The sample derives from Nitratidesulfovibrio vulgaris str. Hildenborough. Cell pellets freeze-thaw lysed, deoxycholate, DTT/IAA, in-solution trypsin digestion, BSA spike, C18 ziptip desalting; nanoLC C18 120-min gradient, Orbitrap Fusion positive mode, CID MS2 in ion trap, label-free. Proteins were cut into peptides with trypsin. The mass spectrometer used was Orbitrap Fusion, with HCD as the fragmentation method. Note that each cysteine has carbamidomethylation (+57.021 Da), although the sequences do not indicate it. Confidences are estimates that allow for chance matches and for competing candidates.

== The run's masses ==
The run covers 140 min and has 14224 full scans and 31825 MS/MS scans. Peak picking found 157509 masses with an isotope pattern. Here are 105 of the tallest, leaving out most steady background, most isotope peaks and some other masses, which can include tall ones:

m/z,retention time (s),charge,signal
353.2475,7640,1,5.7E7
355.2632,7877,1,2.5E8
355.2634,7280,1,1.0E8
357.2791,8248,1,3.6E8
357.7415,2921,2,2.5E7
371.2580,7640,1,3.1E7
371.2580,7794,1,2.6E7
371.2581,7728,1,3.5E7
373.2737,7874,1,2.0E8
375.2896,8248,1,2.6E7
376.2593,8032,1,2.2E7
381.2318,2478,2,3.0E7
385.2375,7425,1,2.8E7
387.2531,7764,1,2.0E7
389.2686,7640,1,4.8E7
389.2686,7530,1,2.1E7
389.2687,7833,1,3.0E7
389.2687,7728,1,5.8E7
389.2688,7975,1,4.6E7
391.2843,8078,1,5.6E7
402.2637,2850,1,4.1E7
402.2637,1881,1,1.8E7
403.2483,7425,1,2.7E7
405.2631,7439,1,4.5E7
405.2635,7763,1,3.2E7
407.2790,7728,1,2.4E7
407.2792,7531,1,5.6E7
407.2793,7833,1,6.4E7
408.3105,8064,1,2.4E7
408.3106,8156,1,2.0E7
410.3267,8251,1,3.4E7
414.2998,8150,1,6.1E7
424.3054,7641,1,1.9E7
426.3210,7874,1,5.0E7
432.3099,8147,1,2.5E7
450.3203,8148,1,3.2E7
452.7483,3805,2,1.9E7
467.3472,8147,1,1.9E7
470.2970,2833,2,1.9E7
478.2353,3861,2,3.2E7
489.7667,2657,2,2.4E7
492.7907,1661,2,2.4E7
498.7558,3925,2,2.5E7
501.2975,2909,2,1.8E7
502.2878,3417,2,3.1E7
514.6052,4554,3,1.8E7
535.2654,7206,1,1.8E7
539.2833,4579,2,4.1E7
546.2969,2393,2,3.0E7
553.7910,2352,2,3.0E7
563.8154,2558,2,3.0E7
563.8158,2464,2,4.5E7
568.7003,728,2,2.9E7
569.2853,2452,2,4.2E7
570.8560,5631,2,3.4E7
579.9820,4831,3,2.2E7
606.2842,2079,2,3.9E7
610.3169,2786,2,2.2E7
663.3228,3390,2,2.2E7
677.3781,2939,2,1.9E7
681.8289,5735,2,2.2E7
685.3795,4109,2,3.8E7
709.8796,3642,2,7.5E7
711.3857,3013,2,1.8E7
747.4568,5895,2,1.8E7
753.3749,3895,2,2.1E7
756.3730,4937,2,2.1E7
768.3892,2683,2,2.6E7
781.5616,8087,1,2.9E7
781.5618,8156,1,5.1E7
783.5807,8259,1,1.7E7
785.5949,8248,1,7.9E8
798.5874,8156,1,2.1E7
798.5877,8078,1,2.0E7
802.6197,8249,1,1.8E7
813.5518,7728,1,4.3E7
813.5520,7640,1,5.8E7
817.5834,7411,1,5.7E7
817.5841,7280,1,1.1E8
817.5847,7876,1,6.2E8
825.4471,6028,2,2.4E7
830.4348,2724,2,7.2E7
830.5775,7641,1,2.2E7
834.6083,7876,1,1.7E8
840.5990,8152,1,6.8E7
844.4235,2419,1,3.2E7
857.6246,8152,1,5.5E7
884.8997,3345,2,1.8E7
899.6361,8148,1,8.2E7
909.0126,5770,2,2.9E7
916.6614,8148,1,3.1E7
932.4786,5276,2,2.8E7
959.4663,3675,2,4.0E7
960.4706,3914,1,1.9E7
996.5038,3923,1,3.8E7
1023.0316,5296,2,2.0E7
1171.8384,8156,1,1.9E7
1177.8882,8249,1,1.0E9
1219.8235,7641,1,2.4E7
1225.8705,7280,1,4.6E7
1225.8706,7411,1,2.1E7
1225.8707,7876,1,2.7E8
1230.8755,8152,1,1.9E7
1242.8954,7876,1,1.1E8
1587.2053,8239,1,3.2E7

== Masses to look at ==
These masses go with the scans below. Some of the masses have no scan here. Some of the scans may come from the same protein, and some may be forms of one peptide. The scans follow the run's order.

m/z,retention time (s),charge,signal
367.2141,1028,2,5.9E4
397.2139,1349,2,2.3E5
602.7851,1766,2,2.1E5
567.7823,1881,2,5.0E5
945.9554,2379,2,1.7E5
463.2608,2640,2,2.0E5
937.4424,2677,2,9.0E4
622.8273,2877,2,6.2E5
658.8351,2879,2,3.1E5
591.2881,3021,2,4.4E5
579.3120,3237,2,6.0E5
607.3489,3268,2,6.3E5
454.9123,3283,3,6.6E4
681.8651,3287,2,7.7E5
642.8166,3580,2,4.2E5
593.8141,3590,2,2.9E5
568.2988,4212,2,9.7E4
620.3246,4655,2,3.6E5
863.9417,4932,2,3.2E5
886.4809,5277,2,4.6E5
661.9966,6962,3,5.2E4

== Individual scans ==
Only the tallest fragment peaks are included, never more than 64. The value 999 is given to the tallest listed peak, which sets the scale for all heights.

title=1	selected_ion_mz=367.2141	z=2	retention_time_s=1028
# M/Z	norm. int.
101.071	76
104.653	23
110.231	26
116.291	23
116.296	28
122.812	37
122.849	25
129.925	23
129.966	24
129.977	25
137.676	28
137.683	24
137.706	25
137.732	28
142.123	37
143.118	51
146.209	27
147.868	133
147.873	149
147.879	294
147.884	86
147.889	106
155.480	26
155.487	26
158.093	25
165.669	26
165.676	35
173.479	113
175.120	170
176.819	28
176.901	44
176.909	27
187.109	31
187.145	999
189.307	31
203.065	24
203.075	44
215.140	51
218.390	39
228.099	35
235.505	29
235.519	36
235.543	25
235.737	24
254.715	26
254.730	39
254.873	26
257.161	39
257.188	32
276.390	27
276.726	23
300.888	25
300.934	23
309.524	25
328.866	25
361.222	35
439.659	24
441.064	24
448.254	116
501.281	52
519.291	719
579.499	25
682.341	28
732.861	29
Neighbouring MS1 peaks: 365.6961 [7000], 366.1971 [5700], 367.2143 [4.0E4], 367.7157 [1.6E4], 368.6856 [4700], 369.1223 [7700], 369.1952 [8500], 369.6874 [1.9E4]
Peak assignments: 158.093: y1-NH3+, 175.120: y1+, 187.109: int. SV, 187.145: a2+, 215.140: b2+, 257.161: y2-NH3+, 361.222: y3+, 448.254: y4+, 501.281: y5-H2O+, 519.291: y5+
Call: TIASSVR (very likely)
From: Arginine N-succinyltransferase, beta subunit, putative (DVU_1592, Q72BP2)

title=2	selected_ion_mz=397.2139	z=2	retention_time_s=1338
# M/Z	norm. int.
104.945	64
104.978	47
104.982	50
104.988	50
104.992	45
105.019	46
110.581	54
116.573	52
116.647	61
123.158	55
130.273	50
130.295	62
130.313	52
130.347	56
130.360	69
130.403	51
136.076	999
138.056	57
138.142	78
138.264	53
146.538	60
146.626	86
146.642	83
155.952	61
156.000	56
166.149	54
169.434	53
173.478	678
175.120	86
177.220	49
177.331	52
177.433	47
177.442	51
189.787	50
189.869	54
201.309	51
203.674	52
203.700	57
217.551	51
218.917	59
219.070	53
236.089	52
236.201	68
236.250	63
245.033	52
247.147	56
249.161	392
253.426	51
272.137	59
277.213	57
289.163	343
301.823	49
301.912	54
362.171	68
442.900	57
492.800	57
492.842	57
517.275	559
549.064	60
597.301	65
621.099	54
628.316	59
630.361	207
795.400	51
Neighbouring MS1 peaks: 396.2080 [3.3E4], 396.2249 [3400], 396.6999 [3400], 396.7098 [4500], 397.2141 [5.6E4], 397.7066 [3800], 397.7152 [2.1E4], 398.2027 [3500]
Peak assignments: none made
Call: unassigned

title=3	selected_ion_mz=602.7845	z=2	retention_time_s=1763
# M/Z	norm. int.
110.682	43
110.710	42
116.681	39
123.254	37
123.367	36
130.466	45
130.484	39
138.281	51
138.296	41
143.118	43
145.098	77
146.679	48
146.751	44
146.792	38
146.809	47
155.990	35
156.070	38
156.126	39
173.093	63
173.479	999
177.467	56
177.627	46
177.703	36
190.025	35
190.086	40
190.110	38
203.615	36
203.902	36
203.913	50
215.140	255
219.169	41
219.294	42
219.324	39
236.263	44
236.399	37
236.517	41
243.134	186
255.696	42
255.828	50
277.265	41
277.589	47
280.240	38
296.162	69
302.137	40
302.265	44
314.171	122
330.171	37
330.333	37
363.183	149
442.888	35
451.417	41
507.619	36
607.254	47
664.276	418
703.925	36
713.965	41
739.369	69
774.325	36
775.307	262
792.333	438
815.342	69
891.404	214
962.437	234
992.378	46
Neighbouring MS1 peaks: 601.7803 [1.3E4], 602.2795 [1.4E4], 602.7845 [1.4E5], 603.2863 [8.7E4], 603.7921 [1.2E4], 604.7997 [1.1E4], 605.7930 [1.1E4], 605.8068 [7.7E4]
Peak assignments: 215.140: a2+, 243.134: b2+, 296.162: b3-H2O+, 314.171: b3+, 363.183: y3+, 607.254: y5+, 664.276: y6+, 774.325: y7-H2O+, 775.307: y7-NH3+, 792.333: y7+, 891.404: y8+, 962.437: y9+
Call: ELAVQGEDMGR (near certain)
From: Arginine N-succinyltransferase, beta subunit, putative (DVU_1592, Q72BP2)

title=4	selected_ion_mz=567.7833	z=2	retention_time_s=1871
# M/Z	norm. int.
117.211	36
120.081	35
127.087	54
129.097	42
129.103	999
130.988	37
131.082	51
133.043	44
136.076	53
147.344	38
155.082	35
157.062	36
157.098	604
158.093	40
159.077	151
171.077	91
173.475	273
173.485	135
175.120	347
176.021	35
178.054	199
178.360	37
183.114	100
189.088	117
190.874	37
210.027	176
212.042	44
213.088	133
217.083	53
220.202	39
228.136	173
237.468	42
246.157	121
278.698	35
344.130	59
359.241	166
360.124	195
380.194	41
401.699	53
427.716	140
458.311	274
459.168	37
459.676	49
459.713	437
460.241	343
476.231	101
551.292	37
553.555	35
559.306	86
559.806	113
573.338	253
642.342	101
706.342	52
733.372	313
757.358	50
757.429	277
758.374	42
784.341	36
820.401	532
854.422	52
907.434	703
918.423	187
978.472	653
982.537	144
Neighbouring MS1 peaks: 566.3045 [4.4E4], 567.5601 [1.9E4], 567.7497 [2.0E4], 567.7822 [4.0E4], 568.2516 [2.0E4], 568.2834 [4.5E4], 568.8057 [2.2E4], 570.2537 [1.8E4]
Peak assignments: 129.103: a2+, 131.082: int. AS-CO, 133.043: Imm-C(cam), 157.098: b2+, 158.093: y1-NH3+, 159.077: int. AS, 175.120: y1+, 228.136: b3+, 246.157: y2+, 359.241: y3+, 401.699: y7-H2O++, 458.311: y4+, 573.338: y5+, 733.372: y6+, 820.401: y7+, 907.434: y8+, 978.472: y9+
Call: GVASSCDVLAR (near certain)
From: Arginine N-succinyltransferase, beta subunit, putative (DVU_1592, Q72BP2)

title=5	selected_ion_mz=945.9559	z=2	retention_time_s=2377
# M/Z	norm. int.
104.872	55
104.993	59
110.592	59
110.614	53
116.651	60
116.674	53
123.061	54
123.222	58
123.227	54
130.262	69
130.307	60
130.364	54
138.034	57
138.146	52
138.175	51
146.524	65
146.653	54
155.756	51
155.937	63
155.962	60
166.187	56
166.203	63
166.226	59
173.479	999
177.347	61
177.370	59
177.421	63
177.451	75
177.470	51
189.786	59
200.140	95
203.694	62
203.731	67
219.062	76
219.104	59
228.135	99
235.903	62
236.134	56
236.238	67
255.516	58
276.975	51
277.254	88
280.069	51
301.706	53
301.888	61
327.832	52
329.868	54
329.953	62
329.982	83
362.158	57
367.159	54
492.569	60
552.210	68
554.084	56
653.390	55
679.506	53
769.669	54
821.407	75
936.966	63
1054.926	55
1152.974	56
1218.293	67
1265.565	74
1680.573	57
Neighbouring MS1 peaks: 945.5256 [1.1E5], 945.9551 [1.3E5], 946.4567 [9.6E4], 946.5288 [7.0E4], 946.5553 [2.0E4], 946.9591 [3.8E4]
Peak assignments: 200.140: a2+, 228.135: b2+, 821.407: y9+, 936.966: p-H2O++, 1265.565: y15+
Call: QVVLDAGGGSGEGASESTAAK (toss-up)
From: Arginine N-succinyltransferase, beta subunit, putative (DVU_1592, Q72BP2), if the peptide is right

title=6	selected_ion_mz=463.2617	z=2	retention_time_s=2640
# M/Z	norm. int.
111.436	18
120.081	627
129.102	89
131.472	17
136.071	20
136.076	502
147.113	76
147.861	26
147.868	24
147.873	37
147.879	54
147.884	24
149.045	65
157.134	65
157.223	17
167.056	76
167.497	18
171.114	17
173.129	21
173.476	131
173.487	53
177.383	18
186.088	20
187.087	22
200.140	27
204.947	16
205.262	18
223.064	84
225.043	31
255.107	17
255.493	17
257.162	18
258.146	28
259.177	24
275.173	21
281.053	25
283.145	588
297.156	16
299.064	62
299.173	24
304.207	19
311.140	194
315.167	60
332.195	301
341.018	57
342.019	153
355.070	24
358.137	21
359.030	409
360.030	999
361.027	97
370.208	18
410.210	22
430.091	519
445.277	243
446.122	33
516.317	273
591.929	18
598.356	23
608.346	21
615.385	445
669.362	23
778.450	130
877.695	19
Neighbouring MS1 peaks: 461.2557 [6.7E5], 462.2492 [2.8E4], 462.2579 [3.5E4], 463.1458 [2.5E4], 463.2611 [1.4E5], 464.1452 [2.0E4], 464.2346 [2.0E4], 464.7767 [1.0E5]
Peak assignments: none made
Call: unknown

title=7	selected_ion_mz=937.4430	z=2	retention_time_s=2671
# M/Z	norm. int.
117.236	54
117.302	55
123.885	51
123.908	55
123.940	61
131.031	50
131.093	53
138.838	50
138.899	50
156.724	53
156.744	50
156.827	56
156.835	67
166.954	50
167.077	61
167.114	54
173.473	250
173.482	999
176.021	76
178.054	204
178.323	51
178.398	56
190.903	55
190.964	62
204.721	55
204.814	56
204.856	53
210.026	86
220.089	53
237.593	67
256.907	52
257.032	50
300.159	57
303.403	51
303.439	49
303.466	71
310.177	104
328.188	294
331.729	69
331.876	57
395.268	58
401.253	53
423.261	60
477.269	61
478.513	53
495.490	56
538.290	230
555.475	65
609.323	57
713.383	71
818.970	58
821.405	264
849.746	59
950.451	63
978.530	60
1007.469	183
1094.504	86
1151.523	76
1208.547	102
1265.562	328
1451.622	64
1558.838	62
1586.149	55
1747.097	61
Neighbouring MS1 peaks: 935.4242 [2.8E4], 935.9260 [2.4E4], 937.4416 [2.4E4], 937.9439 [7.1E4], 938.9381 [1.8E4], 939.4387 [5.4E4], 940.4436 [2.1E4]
Peak assignments: 300.159: int. LDA, 310.177: b3+, 328.188: int. VLD, 395.268: a4+, 423.261: b4+, 477.269: y5+, 538.290: b5+, 609.323: b6+, 821.405: y9+, 950.451: y10+, 1007.469: y11+, 1094.504: y12+, 1151.523: y13+, 1208.547: y14+, 1265.562: y15+, 1451.622: y17+
Call: [-17.0265]-QVVLDAGGGSGEGASESTAAK (near certain)
From: Arginine N-succinyltransferase, beta subunit, putative (DVU_1592, Q72BP2)

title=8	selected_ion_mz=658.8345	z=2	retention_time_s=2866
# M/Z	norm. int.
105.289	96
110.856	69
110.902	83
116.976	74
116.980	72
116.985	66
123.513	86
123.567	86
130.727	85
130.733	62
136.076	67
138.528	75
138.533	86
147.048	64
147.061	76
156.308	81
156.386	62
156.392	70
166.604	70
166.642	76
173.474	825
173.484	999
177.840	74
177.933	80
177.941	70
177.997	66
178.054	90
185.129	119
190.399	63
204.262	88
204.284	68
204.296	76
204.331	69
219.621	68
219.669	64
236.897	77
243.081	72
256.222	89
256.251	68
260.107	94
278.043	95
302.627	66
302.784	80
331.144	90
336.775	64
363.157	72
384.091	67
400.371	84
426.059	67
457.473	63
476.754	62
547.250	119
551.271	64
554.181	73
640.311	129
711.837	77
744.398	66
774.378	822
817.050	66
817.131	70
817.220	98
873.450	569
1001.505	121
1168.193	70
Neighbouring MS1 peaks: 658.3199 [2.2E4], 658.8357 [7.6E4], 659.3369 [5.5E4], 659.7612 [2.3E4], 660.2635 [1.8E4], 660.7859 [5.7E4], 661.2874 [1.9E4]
Peak assignments: 185.129: b2+, 331.144: int. AMQ, 547.250: y5+, 640.311: b7-NH3+, 774.378: y8+, 873.450: y9+, 1001.505: y10+
Call: IAMQVGGIGDEAR (very likely)
From: Arginine N-succinyltransferase, beta subunit, putative (DVU_1592, Q72BP2)

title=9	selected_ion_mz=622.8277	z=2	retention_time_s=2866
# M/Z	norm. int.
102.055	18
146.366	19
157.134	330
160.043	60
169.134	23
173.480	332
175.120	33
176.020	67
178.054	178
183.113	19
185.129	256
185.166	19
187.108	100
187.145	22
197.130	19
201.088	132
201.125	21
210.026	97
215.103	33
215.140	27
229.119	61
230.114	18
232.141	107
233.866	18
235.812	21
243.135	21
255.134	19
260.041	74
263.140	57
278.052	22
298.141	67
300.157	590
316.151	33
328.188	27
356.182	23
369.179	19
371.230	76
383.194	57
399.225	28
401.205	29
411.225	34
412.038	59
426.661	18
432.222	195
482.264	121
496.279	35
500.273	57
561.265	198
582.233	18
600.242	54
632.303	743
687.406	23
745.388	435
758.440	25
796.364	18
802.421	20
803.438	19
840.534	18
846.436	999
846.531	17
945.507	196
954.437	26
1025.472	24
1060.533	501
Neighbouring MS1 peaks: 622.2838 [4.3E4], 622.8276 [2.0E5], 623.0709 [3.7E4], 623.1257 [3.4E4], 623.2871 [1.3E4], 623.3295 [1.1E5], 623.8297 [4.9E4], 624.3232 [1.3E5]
Peak assignments: 102.055: Imm-E, 157.134: a2+, 175.120: y1+, 183.113: int. VT-H2O, 185.129: b2+, 187.108: int. DV-CO, 187.145: int. TI-CO, 197.130: int. TI-H2O, 201.088: int. AE, 201.125: int. VT, 215.103: int. DV, 215.140: int. TI, 229.119: int. LD, 232.141: y2+, 298.141: int. DVT-H2O, 300.157: b3+, 316.151: int. DVT, 328.188: int. LDV, 371.230: a4+, 399.225: b4+, 432.222: y4+, 482.264: b5-H2O+, 500.273: b5+, 561.265: y5+, 632.303: y6+, 745.388: y7+, 846.436: y8+, 945.507: y9+, 1060.533: y10+
Call: ALDVTIAEAEGR (near certain)
From: Arginine N-succinyltransferase, beta subunit, putative (DVU_1592, Q72BP2)

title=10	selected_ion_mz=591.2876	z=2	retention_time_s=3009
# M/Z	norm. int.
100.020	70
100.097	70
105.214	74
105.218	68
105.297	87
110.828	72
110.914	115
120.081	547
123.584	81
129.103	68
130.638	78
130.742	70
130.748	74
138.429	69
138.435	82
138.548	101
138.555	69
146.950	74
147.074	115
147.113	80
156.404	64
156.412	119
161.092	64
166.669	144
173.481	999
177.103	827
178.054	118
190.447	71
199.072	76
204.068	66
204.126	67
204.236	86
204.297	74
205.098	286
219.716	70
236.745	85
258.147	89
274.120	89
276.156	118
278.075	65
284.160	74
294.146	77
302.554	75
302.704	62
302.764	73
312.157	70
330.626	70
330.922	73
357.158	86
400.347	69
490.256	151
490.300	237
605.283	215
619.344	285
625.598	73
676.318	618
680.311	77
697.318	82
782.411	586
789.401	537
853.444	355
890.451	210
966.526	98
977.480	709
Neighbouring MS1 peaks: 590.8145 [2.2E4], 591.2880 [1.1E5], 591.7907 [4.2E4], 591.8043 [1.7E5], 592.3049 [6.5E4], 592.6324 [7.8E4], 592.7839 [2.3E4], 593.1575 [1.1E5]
Peak assignments: 120.081: Imm-F, 129.103: y1-H2O+, 147.113: y1+, 177.103: a2+, 205.098: b2+, 258.147: y2-H2O+, 274.120: b3-H2O+, 276.156: y2+, 490.256: y4+, 605.283: y5+, 676.318: y6+, 789.401: y7+, 890.451: y8+, 977.480: y9+
Call: GFSTLADDVEK (near certain)
From: Arginine N-succinyltransferase, beta subunit, putative (DVU_1592, Q72BP2)
Likely co-fragmented peptide: ESLAYELTTR, 2+, precursor 591.80. Ions: 490.300: y4+, 619.344: y5+, 782.411: y6+, 853.444: y7+, 966.526: y8+

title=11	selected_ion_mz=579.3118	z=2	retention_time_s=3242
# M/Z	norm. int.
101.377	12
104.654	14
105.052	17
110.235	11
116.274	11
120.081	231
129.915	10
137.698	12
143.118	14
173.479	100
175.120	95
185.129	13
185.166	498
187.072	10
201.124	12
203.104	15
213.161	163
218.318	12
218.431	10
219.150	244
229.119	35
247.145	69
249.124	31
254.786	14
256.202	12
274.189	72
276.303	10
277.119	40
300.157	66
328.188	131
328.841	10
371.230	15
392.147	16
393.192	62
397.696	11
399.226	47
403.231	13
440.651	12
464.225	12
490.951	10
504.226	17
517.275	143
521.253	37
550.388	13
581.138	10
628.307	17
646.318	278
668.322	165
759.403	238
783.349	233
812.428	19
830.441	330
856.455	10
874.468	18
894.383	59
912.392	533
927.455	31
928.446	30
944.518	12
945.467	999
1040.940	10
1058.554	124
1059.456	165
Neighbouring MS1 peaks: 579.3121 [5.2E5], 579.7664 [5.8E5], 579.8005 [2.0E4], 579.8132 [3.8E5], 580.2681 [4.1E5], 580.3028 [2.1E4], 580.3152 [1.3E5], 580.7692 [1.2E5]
Peak assignments: 175.120: y1+, 185.129: int. AL, 185.166: a2+, 187.072: int. DA, 201.124: int. LD-CO, 213.161: b2+, 229.119: int. LD, 274.189: y2+, 300.157: int. LDA, 328.188: b3+, 371.230: a4+, 399.226: b4+, 403.231: y3+, 517.275: y4+, 628.307: y5-H2O+, 646.318: y5+, 759.403: y6+, 812.428: y7-H2O+, 830.441: y7+, 927.455: y8-H2O+, 928.446: y8-NH3+, 945.467: y8+, 1058.554: y9+
Call: VLDALENEVR (near certain)
From: Arginine N-succinyltransferase, beta subunit, putative (DVU_1592, Q72BP2)

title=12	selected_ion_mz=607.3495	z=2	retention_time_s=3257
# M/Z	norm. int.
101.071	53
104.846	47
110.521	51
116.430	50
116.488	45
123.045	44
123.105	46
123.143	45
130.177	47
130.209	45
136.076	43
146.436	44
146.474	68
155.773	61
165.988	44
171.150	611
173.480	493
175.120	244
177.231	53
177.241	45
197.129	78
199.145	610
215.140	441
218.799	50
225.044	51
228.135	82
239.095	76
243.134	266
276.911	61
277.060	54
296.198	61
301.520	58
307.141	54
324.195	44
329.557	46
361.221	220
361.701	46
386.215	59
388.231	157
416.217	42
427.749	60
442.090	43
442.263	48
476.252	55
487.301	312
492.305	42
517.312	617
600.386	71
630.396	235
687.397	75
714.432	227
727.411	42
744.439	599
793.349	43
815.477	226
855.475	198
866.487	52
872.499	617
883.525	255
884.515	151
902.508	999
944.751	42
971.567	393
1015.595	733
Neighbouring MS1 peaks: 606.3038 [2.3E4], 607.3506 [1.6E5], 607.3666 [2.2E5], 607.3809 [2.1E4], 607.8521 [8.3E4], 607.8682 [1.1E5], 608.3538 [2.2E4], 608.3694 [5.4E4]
Peak assignments: 101.071: Imm-Q, 175.120: y1+, 215.140: a2+, 243.134: b2+, 324.195: b3-H2O+, 361.221: y3+, 427.749: y8-H2O++, 517.312: y5+, 630.396: y6+, 727.411: y7-NH3+, 744.439: y7+, 855.475: y8-NH3+, 872.499: y8+, 971.567: y9+
Call: ELVQNLGVSVR (near certain)
From: Arginine N-succinyltransferase, beta subunit, putative (DVU_1592, Q72BP2)
Likely co-fragmented peptide: VVISTNIVGGVR, 2+, precursor 607.37. Ions: 199.145: b2+, 388.231: y4+, 487.301: y5+, 600.386: y6+, 714.432: y7+, 815.477: y8+, 883.525: b9+, 902.508: y9+, 1015.595: y10+

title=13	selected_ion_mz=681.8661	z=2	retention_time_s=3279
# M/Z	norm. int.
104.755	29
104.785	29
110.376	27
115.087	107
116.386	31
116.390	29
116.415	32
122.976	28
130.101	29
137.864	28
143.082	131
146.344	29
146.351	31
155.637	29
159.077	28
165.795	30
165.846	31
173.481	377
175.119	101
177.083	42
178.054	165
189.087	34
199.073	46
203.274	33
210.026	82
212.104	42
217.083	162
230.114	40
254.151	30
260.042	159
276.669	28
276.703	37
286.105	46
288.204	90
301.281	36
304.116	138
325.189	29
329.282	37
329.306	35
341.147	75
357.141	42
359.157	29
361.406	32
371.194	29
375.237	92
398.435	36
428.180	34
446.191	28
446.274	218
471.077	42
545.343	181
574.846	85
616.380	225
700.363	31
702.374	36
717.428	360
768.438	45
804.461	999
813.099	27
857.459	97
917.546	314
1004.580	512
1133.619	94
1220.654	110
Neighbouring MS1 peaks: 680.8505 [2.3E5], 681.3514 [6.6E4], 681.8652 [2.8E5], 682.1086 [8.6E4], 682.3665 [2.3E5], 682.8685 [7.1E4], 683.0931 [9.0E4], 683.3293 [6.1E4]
Peak assignments: 115.087: a2+, 143.082: b2+, 159.077: int. AS, 175.119: y1+, 189.087: int. ST, 199.073: int. SE-H2O, 212.104: b3-H2O+, 217.083: int. SE, 230.114: b3+, 286.105: int. SES-H2O, 288.204: y2+, 304.116: int. SES, 341.147: b4-H2O+, 359.157: b4+, 375.237: y3+, 428.180: b5-H2O+, 446.191: b5+, 446.274: y4+, 545.343: y5+, 616.380: y6+, 717.428: y7+, 804.461: y8+, 917.546: y9+, 1004.580: y10+, 1133.619: y11+, 1220.654: y12+
Call: AASESLSTAVASLR (near certain)
From: Arginine N-succinyltransferase, beta subunit, putative (DVU_1592, Q72BP2)

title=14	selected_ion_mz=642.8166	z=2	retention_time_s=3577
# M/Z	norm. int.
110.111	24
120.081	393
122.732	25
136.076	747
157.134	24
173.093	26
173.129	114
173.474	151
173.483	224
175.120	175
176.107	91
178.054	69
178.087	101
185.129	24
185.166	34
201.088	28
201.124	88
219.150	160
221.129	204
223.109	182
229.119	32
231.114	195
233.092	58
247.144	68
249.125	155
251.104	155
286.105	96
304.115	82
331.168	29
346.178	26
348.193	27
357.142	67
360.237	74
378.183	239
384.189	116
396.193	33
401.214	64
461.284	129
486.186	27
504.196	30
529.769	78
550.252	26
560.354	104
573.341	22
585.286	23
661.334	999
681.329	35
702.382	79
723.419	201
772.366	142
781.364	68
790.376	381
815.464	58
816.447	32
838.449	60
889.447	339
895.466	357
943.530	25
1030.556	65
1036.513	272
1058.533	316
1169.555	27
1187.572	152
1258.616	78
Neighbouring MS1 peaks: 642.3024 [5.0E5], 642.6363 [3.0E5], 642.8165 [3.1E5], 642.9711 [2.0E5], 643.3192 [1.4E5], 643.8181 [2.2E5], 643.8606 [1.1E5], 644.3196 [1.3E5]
Peak assignments: 120.081: Imm-F, 136.076: Imm-Y, 175.120: y1+, 201.124: int. VE-CO, 219.150: int. FV-CO, 221.129: a2+, 229.119: int. VE, 231.114: b2-H2O+, 247.144: int. FV, 249.125: b2+, 331.168: y5++, 348.193: int. TFV, 378.183: b3-H2O+, 384.189: y3-NH3+, 396.193: b3+, 401.214: y3+, 661.334: y5+, 772.366: y6-H2O+, 790.376: y6+, 889.447: y7+, 1036.513: y8+
Call: FTFVEPYPER (near certain)
From: Conserved domain protein (DVU_0021, Q72G40)
Likely co-fragmented peptide: YSISDTAEYGDYVTGKR, 3+, precursor 642.30. Ions: 251.104: b2+, 360.237: y3+, 461.284: y4+, 560.354: y5+, 723.419: y6+, 838.449: y7+, 895.466: y8+, 1058.533: y9+, 1187.572: y10+, 1258.616: y11+

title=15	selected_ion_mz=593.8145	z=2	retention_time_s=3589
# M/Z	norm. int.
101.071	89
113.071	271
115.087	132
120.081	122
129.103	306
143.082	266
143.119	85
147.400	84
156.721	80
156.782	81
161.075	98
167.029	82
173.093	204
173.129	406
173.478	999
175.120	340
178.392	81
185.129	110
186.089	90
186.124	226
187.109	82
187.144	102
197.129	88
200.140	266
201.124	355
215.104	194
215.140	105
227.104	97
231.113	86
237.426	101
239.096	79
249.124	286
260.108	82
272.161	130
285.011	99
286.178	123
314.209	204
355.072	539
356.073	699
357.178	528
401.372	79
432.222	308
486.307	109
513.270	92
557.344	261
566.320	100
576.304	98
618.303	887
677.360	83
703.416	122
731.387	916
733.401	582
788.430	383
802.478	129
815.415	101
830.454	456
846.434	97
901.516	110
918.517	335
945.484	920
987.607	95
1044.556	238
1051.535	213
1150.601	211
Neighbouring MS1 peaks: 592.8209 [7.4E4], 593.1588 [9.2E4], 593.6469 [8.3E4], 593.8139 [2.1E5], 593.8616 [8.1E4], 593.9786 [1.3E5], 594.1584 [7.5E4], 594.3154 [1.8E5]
Peak assignments: 101.071: Imm-Q, 115.087: a2+, 143.082: b2+, 175.120: y1+, 357.178: b4+, 432.222: y3+, 618.303: y4+, 731.387: y5+, 830.454: y6+, 945.484: y7+, 1044.556: y8+
Call: AAVDVLWQER (near certain)
From: DUF374 domain-containing protein (DVU_1672, Q72BG4)

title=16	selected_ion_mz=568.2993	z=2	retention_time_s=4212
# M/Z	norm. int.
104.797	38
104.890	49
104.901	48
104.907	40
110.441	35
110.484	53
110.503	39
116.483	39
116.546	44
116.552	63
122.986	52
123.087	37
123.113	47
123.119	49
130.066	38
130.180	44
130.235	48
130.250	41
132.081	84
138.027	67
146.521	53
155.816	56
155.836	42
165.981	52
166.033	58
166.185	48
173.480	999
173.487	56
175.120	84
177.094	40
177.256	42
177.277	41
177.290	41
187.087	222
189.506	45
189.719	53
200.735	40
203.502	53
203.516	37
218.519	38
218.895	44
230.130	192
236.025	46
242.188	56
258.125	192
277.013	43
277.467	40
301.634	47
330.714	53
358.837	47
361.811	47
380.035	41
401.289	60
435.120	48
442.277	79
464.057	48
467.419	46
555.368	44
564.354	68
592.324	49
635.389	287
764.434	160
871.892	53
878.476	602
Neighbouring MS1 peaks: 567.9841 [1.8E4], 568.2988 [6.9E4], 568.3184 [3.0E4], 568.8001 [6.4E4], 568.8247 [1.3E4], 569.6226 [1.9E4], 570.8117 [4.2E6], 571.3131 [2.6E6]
Peak assignments: 175.120: y1+, 230.130: a2+, 258.125: b2+, 401.289: y3+, 564.354: y4+, 635.389: y5+, 764.434: y6+, 878.476: y7+
Call: AWNEAYLLR (near certain)
From: Conserved domain protein (DVU_0021, Q72G40)

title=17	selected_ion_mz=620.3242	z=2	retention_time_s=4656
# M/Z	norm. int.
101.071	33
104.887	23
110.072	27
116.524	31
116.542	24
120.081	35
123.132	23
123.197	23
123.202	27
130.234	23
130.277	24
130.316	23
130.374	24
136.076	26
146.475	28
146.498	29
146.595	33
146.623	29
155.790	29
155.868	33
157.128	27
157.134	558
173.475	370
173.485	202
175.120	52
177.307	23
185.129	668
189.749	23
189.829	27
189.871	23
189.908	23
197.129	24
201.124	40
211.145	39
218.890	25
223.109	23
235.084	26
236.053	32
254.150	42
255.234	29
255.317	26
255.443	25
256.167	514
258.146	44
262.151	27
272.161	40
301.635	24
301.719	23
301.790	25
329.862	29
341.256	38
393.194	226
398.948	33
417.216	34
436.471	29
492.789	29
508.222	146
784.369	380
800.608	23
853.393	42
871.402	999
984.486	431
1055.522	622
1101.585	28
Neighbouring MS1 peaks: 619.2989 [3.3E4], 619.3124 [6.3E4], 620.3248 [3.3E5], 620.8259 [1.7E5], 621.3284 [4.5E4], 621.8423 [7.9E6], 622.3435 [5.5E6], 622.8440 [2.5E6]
Peak assignments: 136.076: Imm-Y, 157.134: a2+, 175.120: y1+, 185.129: b2+, 201.124: int. LS, 254.150: int. ALS-H2O, 256.167: b3+, 262.151: y2+, 272.161: int. ALS, 393.194: y3+, 508.222: y4+, 784.369: y6+, 853.393: y7-H2O+, 871.402: y7+, 984.486: y8+, 1055.522: y9+
Call: ALALSYLDMSR (near certain)
From: Arginine N-succinyltransferase, beta subunit, putative (DVU_1592, Q72BP2)

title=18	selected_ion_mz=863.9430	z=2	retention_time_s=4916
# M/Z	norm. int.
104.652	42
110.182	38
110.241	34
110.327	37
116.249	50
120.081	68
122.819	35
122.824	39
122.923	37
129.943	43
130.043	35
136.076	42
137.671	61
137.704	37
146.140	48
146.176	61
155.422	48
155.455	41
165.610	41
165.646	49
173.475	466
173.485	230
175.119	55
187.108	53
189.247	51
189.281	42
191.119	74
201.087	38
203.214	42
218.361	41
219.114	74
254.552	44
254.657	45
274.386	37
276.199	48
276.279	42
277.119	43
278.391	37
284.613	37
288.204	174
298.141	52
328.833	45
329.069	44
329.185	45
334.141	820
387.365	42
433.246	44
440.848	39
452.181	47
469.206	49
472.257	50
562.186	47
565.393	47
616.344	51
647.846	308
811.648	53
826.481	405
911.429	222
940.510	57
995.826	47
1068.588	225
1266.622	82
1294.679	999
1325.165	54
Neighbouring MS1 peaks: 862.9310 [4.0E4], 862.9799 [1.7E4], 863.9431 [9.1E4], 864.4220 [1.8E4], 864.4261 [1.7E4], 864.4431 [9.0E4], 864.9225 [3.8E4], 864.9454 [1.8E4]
Peak assignments: 120.081: Imm-F, 175.119: y1+, 191.119: a2+, 219.114: b2+, 288.204: y2+, 334.141: b3+, 469.206: int. PEGAN, 616.344: y6+, 647.846: y13++, 826.481: y8+, 1068.588: y11+, 1294.679: y13+
Call: AFDVPEGANPLGGVDLR (near certain)
From: Conserved domain protein (DVU_0021, Q72G40)

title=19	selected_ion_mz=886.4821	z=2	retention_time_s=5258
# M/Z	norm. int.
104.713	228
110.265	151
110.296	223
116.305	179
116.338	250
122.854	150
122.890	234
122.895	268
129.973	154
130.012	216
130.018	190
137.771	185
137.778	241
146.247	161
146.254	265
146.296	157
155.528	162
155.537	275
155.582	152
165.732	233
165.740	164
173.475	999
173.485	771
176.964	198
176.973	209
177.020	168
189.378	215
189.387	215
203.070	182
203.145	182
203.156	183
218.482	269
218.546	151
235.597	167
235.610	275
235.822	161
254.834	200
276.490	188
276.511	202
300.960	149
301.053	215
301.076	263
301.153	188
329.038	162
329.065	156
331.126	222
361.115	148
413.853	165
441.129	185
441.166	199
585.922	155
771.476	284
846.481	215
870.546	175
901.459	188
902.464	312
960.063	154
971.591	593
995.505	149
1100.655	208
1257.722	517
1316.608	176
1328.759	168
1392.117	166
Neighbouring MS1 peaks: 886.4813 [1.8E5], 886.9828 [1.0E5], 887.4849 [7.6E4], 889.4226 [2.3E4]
Peak assignments: 771.476: y7+, 870.546: y8+, 971.591: y9+, 1257.722: y12+, 1328.759: y13+
Call: LSQDAGTQTVALADLLR (very likely)
From: Arginine N-succinyltransferase, beta subunit, putative (DVU_1592, Q72BP2)

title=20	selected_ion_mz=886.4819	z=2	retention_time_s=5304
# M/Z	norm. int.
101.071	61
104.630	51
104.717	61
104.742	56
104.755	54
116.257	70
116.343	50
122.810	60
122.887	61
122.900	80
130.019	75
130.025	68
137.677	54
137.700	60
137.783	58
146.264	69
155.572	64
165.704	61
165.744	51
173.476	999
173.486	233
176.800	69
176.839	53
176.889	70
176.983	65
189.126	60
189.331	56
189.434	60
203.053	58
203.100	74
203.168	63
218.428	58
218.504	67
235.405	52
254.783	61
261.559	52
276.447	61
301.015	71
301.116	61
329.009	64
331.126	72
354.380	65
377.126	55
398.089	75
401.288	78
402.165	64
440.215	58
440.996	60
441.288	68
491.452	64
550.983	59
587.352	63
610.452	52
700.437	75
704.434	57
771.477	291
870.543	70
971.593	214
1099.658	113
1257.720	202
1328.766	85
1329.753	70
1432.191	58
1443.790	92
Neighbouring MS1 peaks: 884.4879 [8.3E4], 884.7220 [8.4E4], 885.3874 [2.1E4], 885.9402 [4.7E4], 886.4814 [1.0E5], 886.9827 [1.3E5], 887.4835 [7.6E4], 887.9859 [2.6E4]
Same precursor as scan 19. Recurring here: scan 19's y7+, y8+, y9+, y12+ and y13+.
Peak assignments: 101.071: Imm-Q, 331.126: int. SQD, 401.288: y3+, 402.165: int. SQDA, 587.352: y5+, 700.437: y6+, 771.477: y7+, 870.543: y8+, 971.593: y9+, 1099.658: y10+, 1257.720: y12+, 1328.766: y13+, 1443.790: y14+
Call: LSQDAGTQTVALADLLR (near certain)
From: Arginine N-succinyltransferase, beta subunit, putative (DVU_1592, Q72BP2)

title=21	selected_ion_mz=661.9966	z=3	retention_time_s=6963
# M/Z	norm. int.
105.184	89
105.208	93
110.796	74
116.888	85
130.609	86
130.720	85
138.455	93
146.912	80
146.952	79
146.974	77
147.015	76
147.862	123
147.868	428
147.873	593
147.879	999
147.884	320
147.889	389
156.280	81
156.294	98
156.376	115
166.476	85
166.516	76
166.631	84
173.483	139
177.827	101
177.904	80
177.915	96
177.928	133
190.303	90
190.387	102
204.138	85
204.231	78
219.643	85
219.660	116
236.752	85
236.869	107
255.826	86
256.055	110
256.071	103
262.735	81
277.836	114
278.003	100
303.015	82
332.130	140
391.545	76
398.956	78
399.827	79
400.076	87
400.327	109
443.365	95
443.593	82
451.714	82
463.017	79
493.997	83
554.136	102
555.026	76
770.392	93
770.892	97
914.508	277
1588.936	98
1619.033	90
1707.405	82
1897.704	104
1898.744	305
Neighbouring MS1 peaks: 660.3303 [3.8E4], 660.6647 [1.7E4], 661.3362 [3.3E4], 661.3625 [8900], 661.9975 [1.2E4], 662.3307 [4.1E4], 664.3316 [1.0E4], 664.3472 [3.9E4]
Peak assignments: 332.130: b3+, 770.392: y15++, 770.892: y15++ iso1, 914.508: y9+
Call: MAELCATGVHGGEQALLAR (toss-up)
From: Arginine N-succinyltransferase, beta subunit, putative (DVU_1592, Q72BP2), if the peptide is right

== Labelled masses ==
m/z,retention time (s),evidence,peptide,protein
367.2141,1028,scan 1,TIASSVR,"Arginine N-succinyltransferase, beta subunit, putative (Q72BP2)"
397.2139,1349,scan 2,not assigned,-
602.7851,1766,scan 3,ELAVQGEDMGR,"Arginine N-succinyltransferase, beta subunit, putative (Q72BP2)"
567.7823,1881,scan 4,GVASSCDVLAR,"Arginine N-succinyltransferase, beta subunit, putative (Q72BP2)"
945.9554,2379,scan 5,QVVLDAGGGSGEGASESTAAK (uncertain),"Arginine N-succinyltransferase, beta subunit, putative (Q72BP2), if the peptide is right"
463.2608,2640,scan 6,not assigned,-
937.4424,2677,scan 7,[-17.0265]-QVVLDAGGGSGEGASESTAAK,"Arginine N-succinyltransferase, beta subunit, putative (Q72BP2)"
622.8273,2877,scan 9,ALDVTIAEAEGR,"Arginine N-succinyltransferase, beta subunit, putative (Q72BP2)"
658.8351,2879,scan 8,IAMQVGGIGDEAR,"Arginine N-succinyltransferase, beta subunit, putative (Q72BP2)"
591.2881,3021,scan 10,GFSTLADDVEK,"Arginine N-succinyltransferase, beta subunit, putative (Q72BP2)"
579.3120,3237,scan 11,VLDALENEVR,"Arginine N-succinyltransferase, beta subunit, putative (Q72BP2)"
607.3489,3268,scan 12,ELVQNLGVSVR,"Arginine N-succinyltransferase, beta subunit, putative (Q72BP2)"
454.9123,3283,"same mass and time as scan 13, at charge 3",AASESLSTAVASLR,"Arginine N-succinyltransferase, beta subunit, putative (Q72BP2)"
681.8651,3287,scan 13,AASESLSTAVASLR,"Arginine N-succinyltransferase, beta subunit, putative (Q72BP2)"
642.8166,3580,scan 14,FTFVEPYPER,Conserved domain protein (Q72G40)
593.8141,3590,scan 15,AAVDVLWQER,DUF374 domain-containing protein (Q72BG4)
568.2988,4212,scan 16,AWNEAYLLR,Conserved domain protein (Q72G40)
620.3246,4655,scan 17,ALALSYLDMSR,"Arginine N-succinyltransferase, beta subunit, putative (Q72BP2)"
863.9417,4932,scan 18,AFDVPEGANPLGGVDLR,Conserved domain protein (Q72G40)
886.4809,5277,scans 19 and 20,LSQDAGTQTVALADLLR,"Arginine N-succinyltransferase, beta subunit, putative (Q72BP2)"
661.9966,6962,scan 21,MAELCATGVHGGEQALLAR (uncertain),"Arginine N-succinyltransferase, beta subunit, putative (Q72BP2), if the peptide is right"

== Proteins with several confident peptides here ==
- Scans 1, 3, 4, 7, 8, 9, 10, 11, 12, 13, 17, 19 and 20: 12 peptides of Arginine N-succinyltransferase, beta subunit, putative (DVU_1592, Q72BP2). These scans cover residues 43-55, 101-111, 140-150, 168-179, 292-305, 310-347, 355-365, 422-438, 449-459 and 487-497 of its 580 residues. Scans 5 and 21 may belong here too.
- Scans 14, 16 and 18: 3 peptides of Conserved domain protein (DVU_0021, Q72G40). These scans cover residues 96-112, 195-204 and 293-301 of its 348 residues.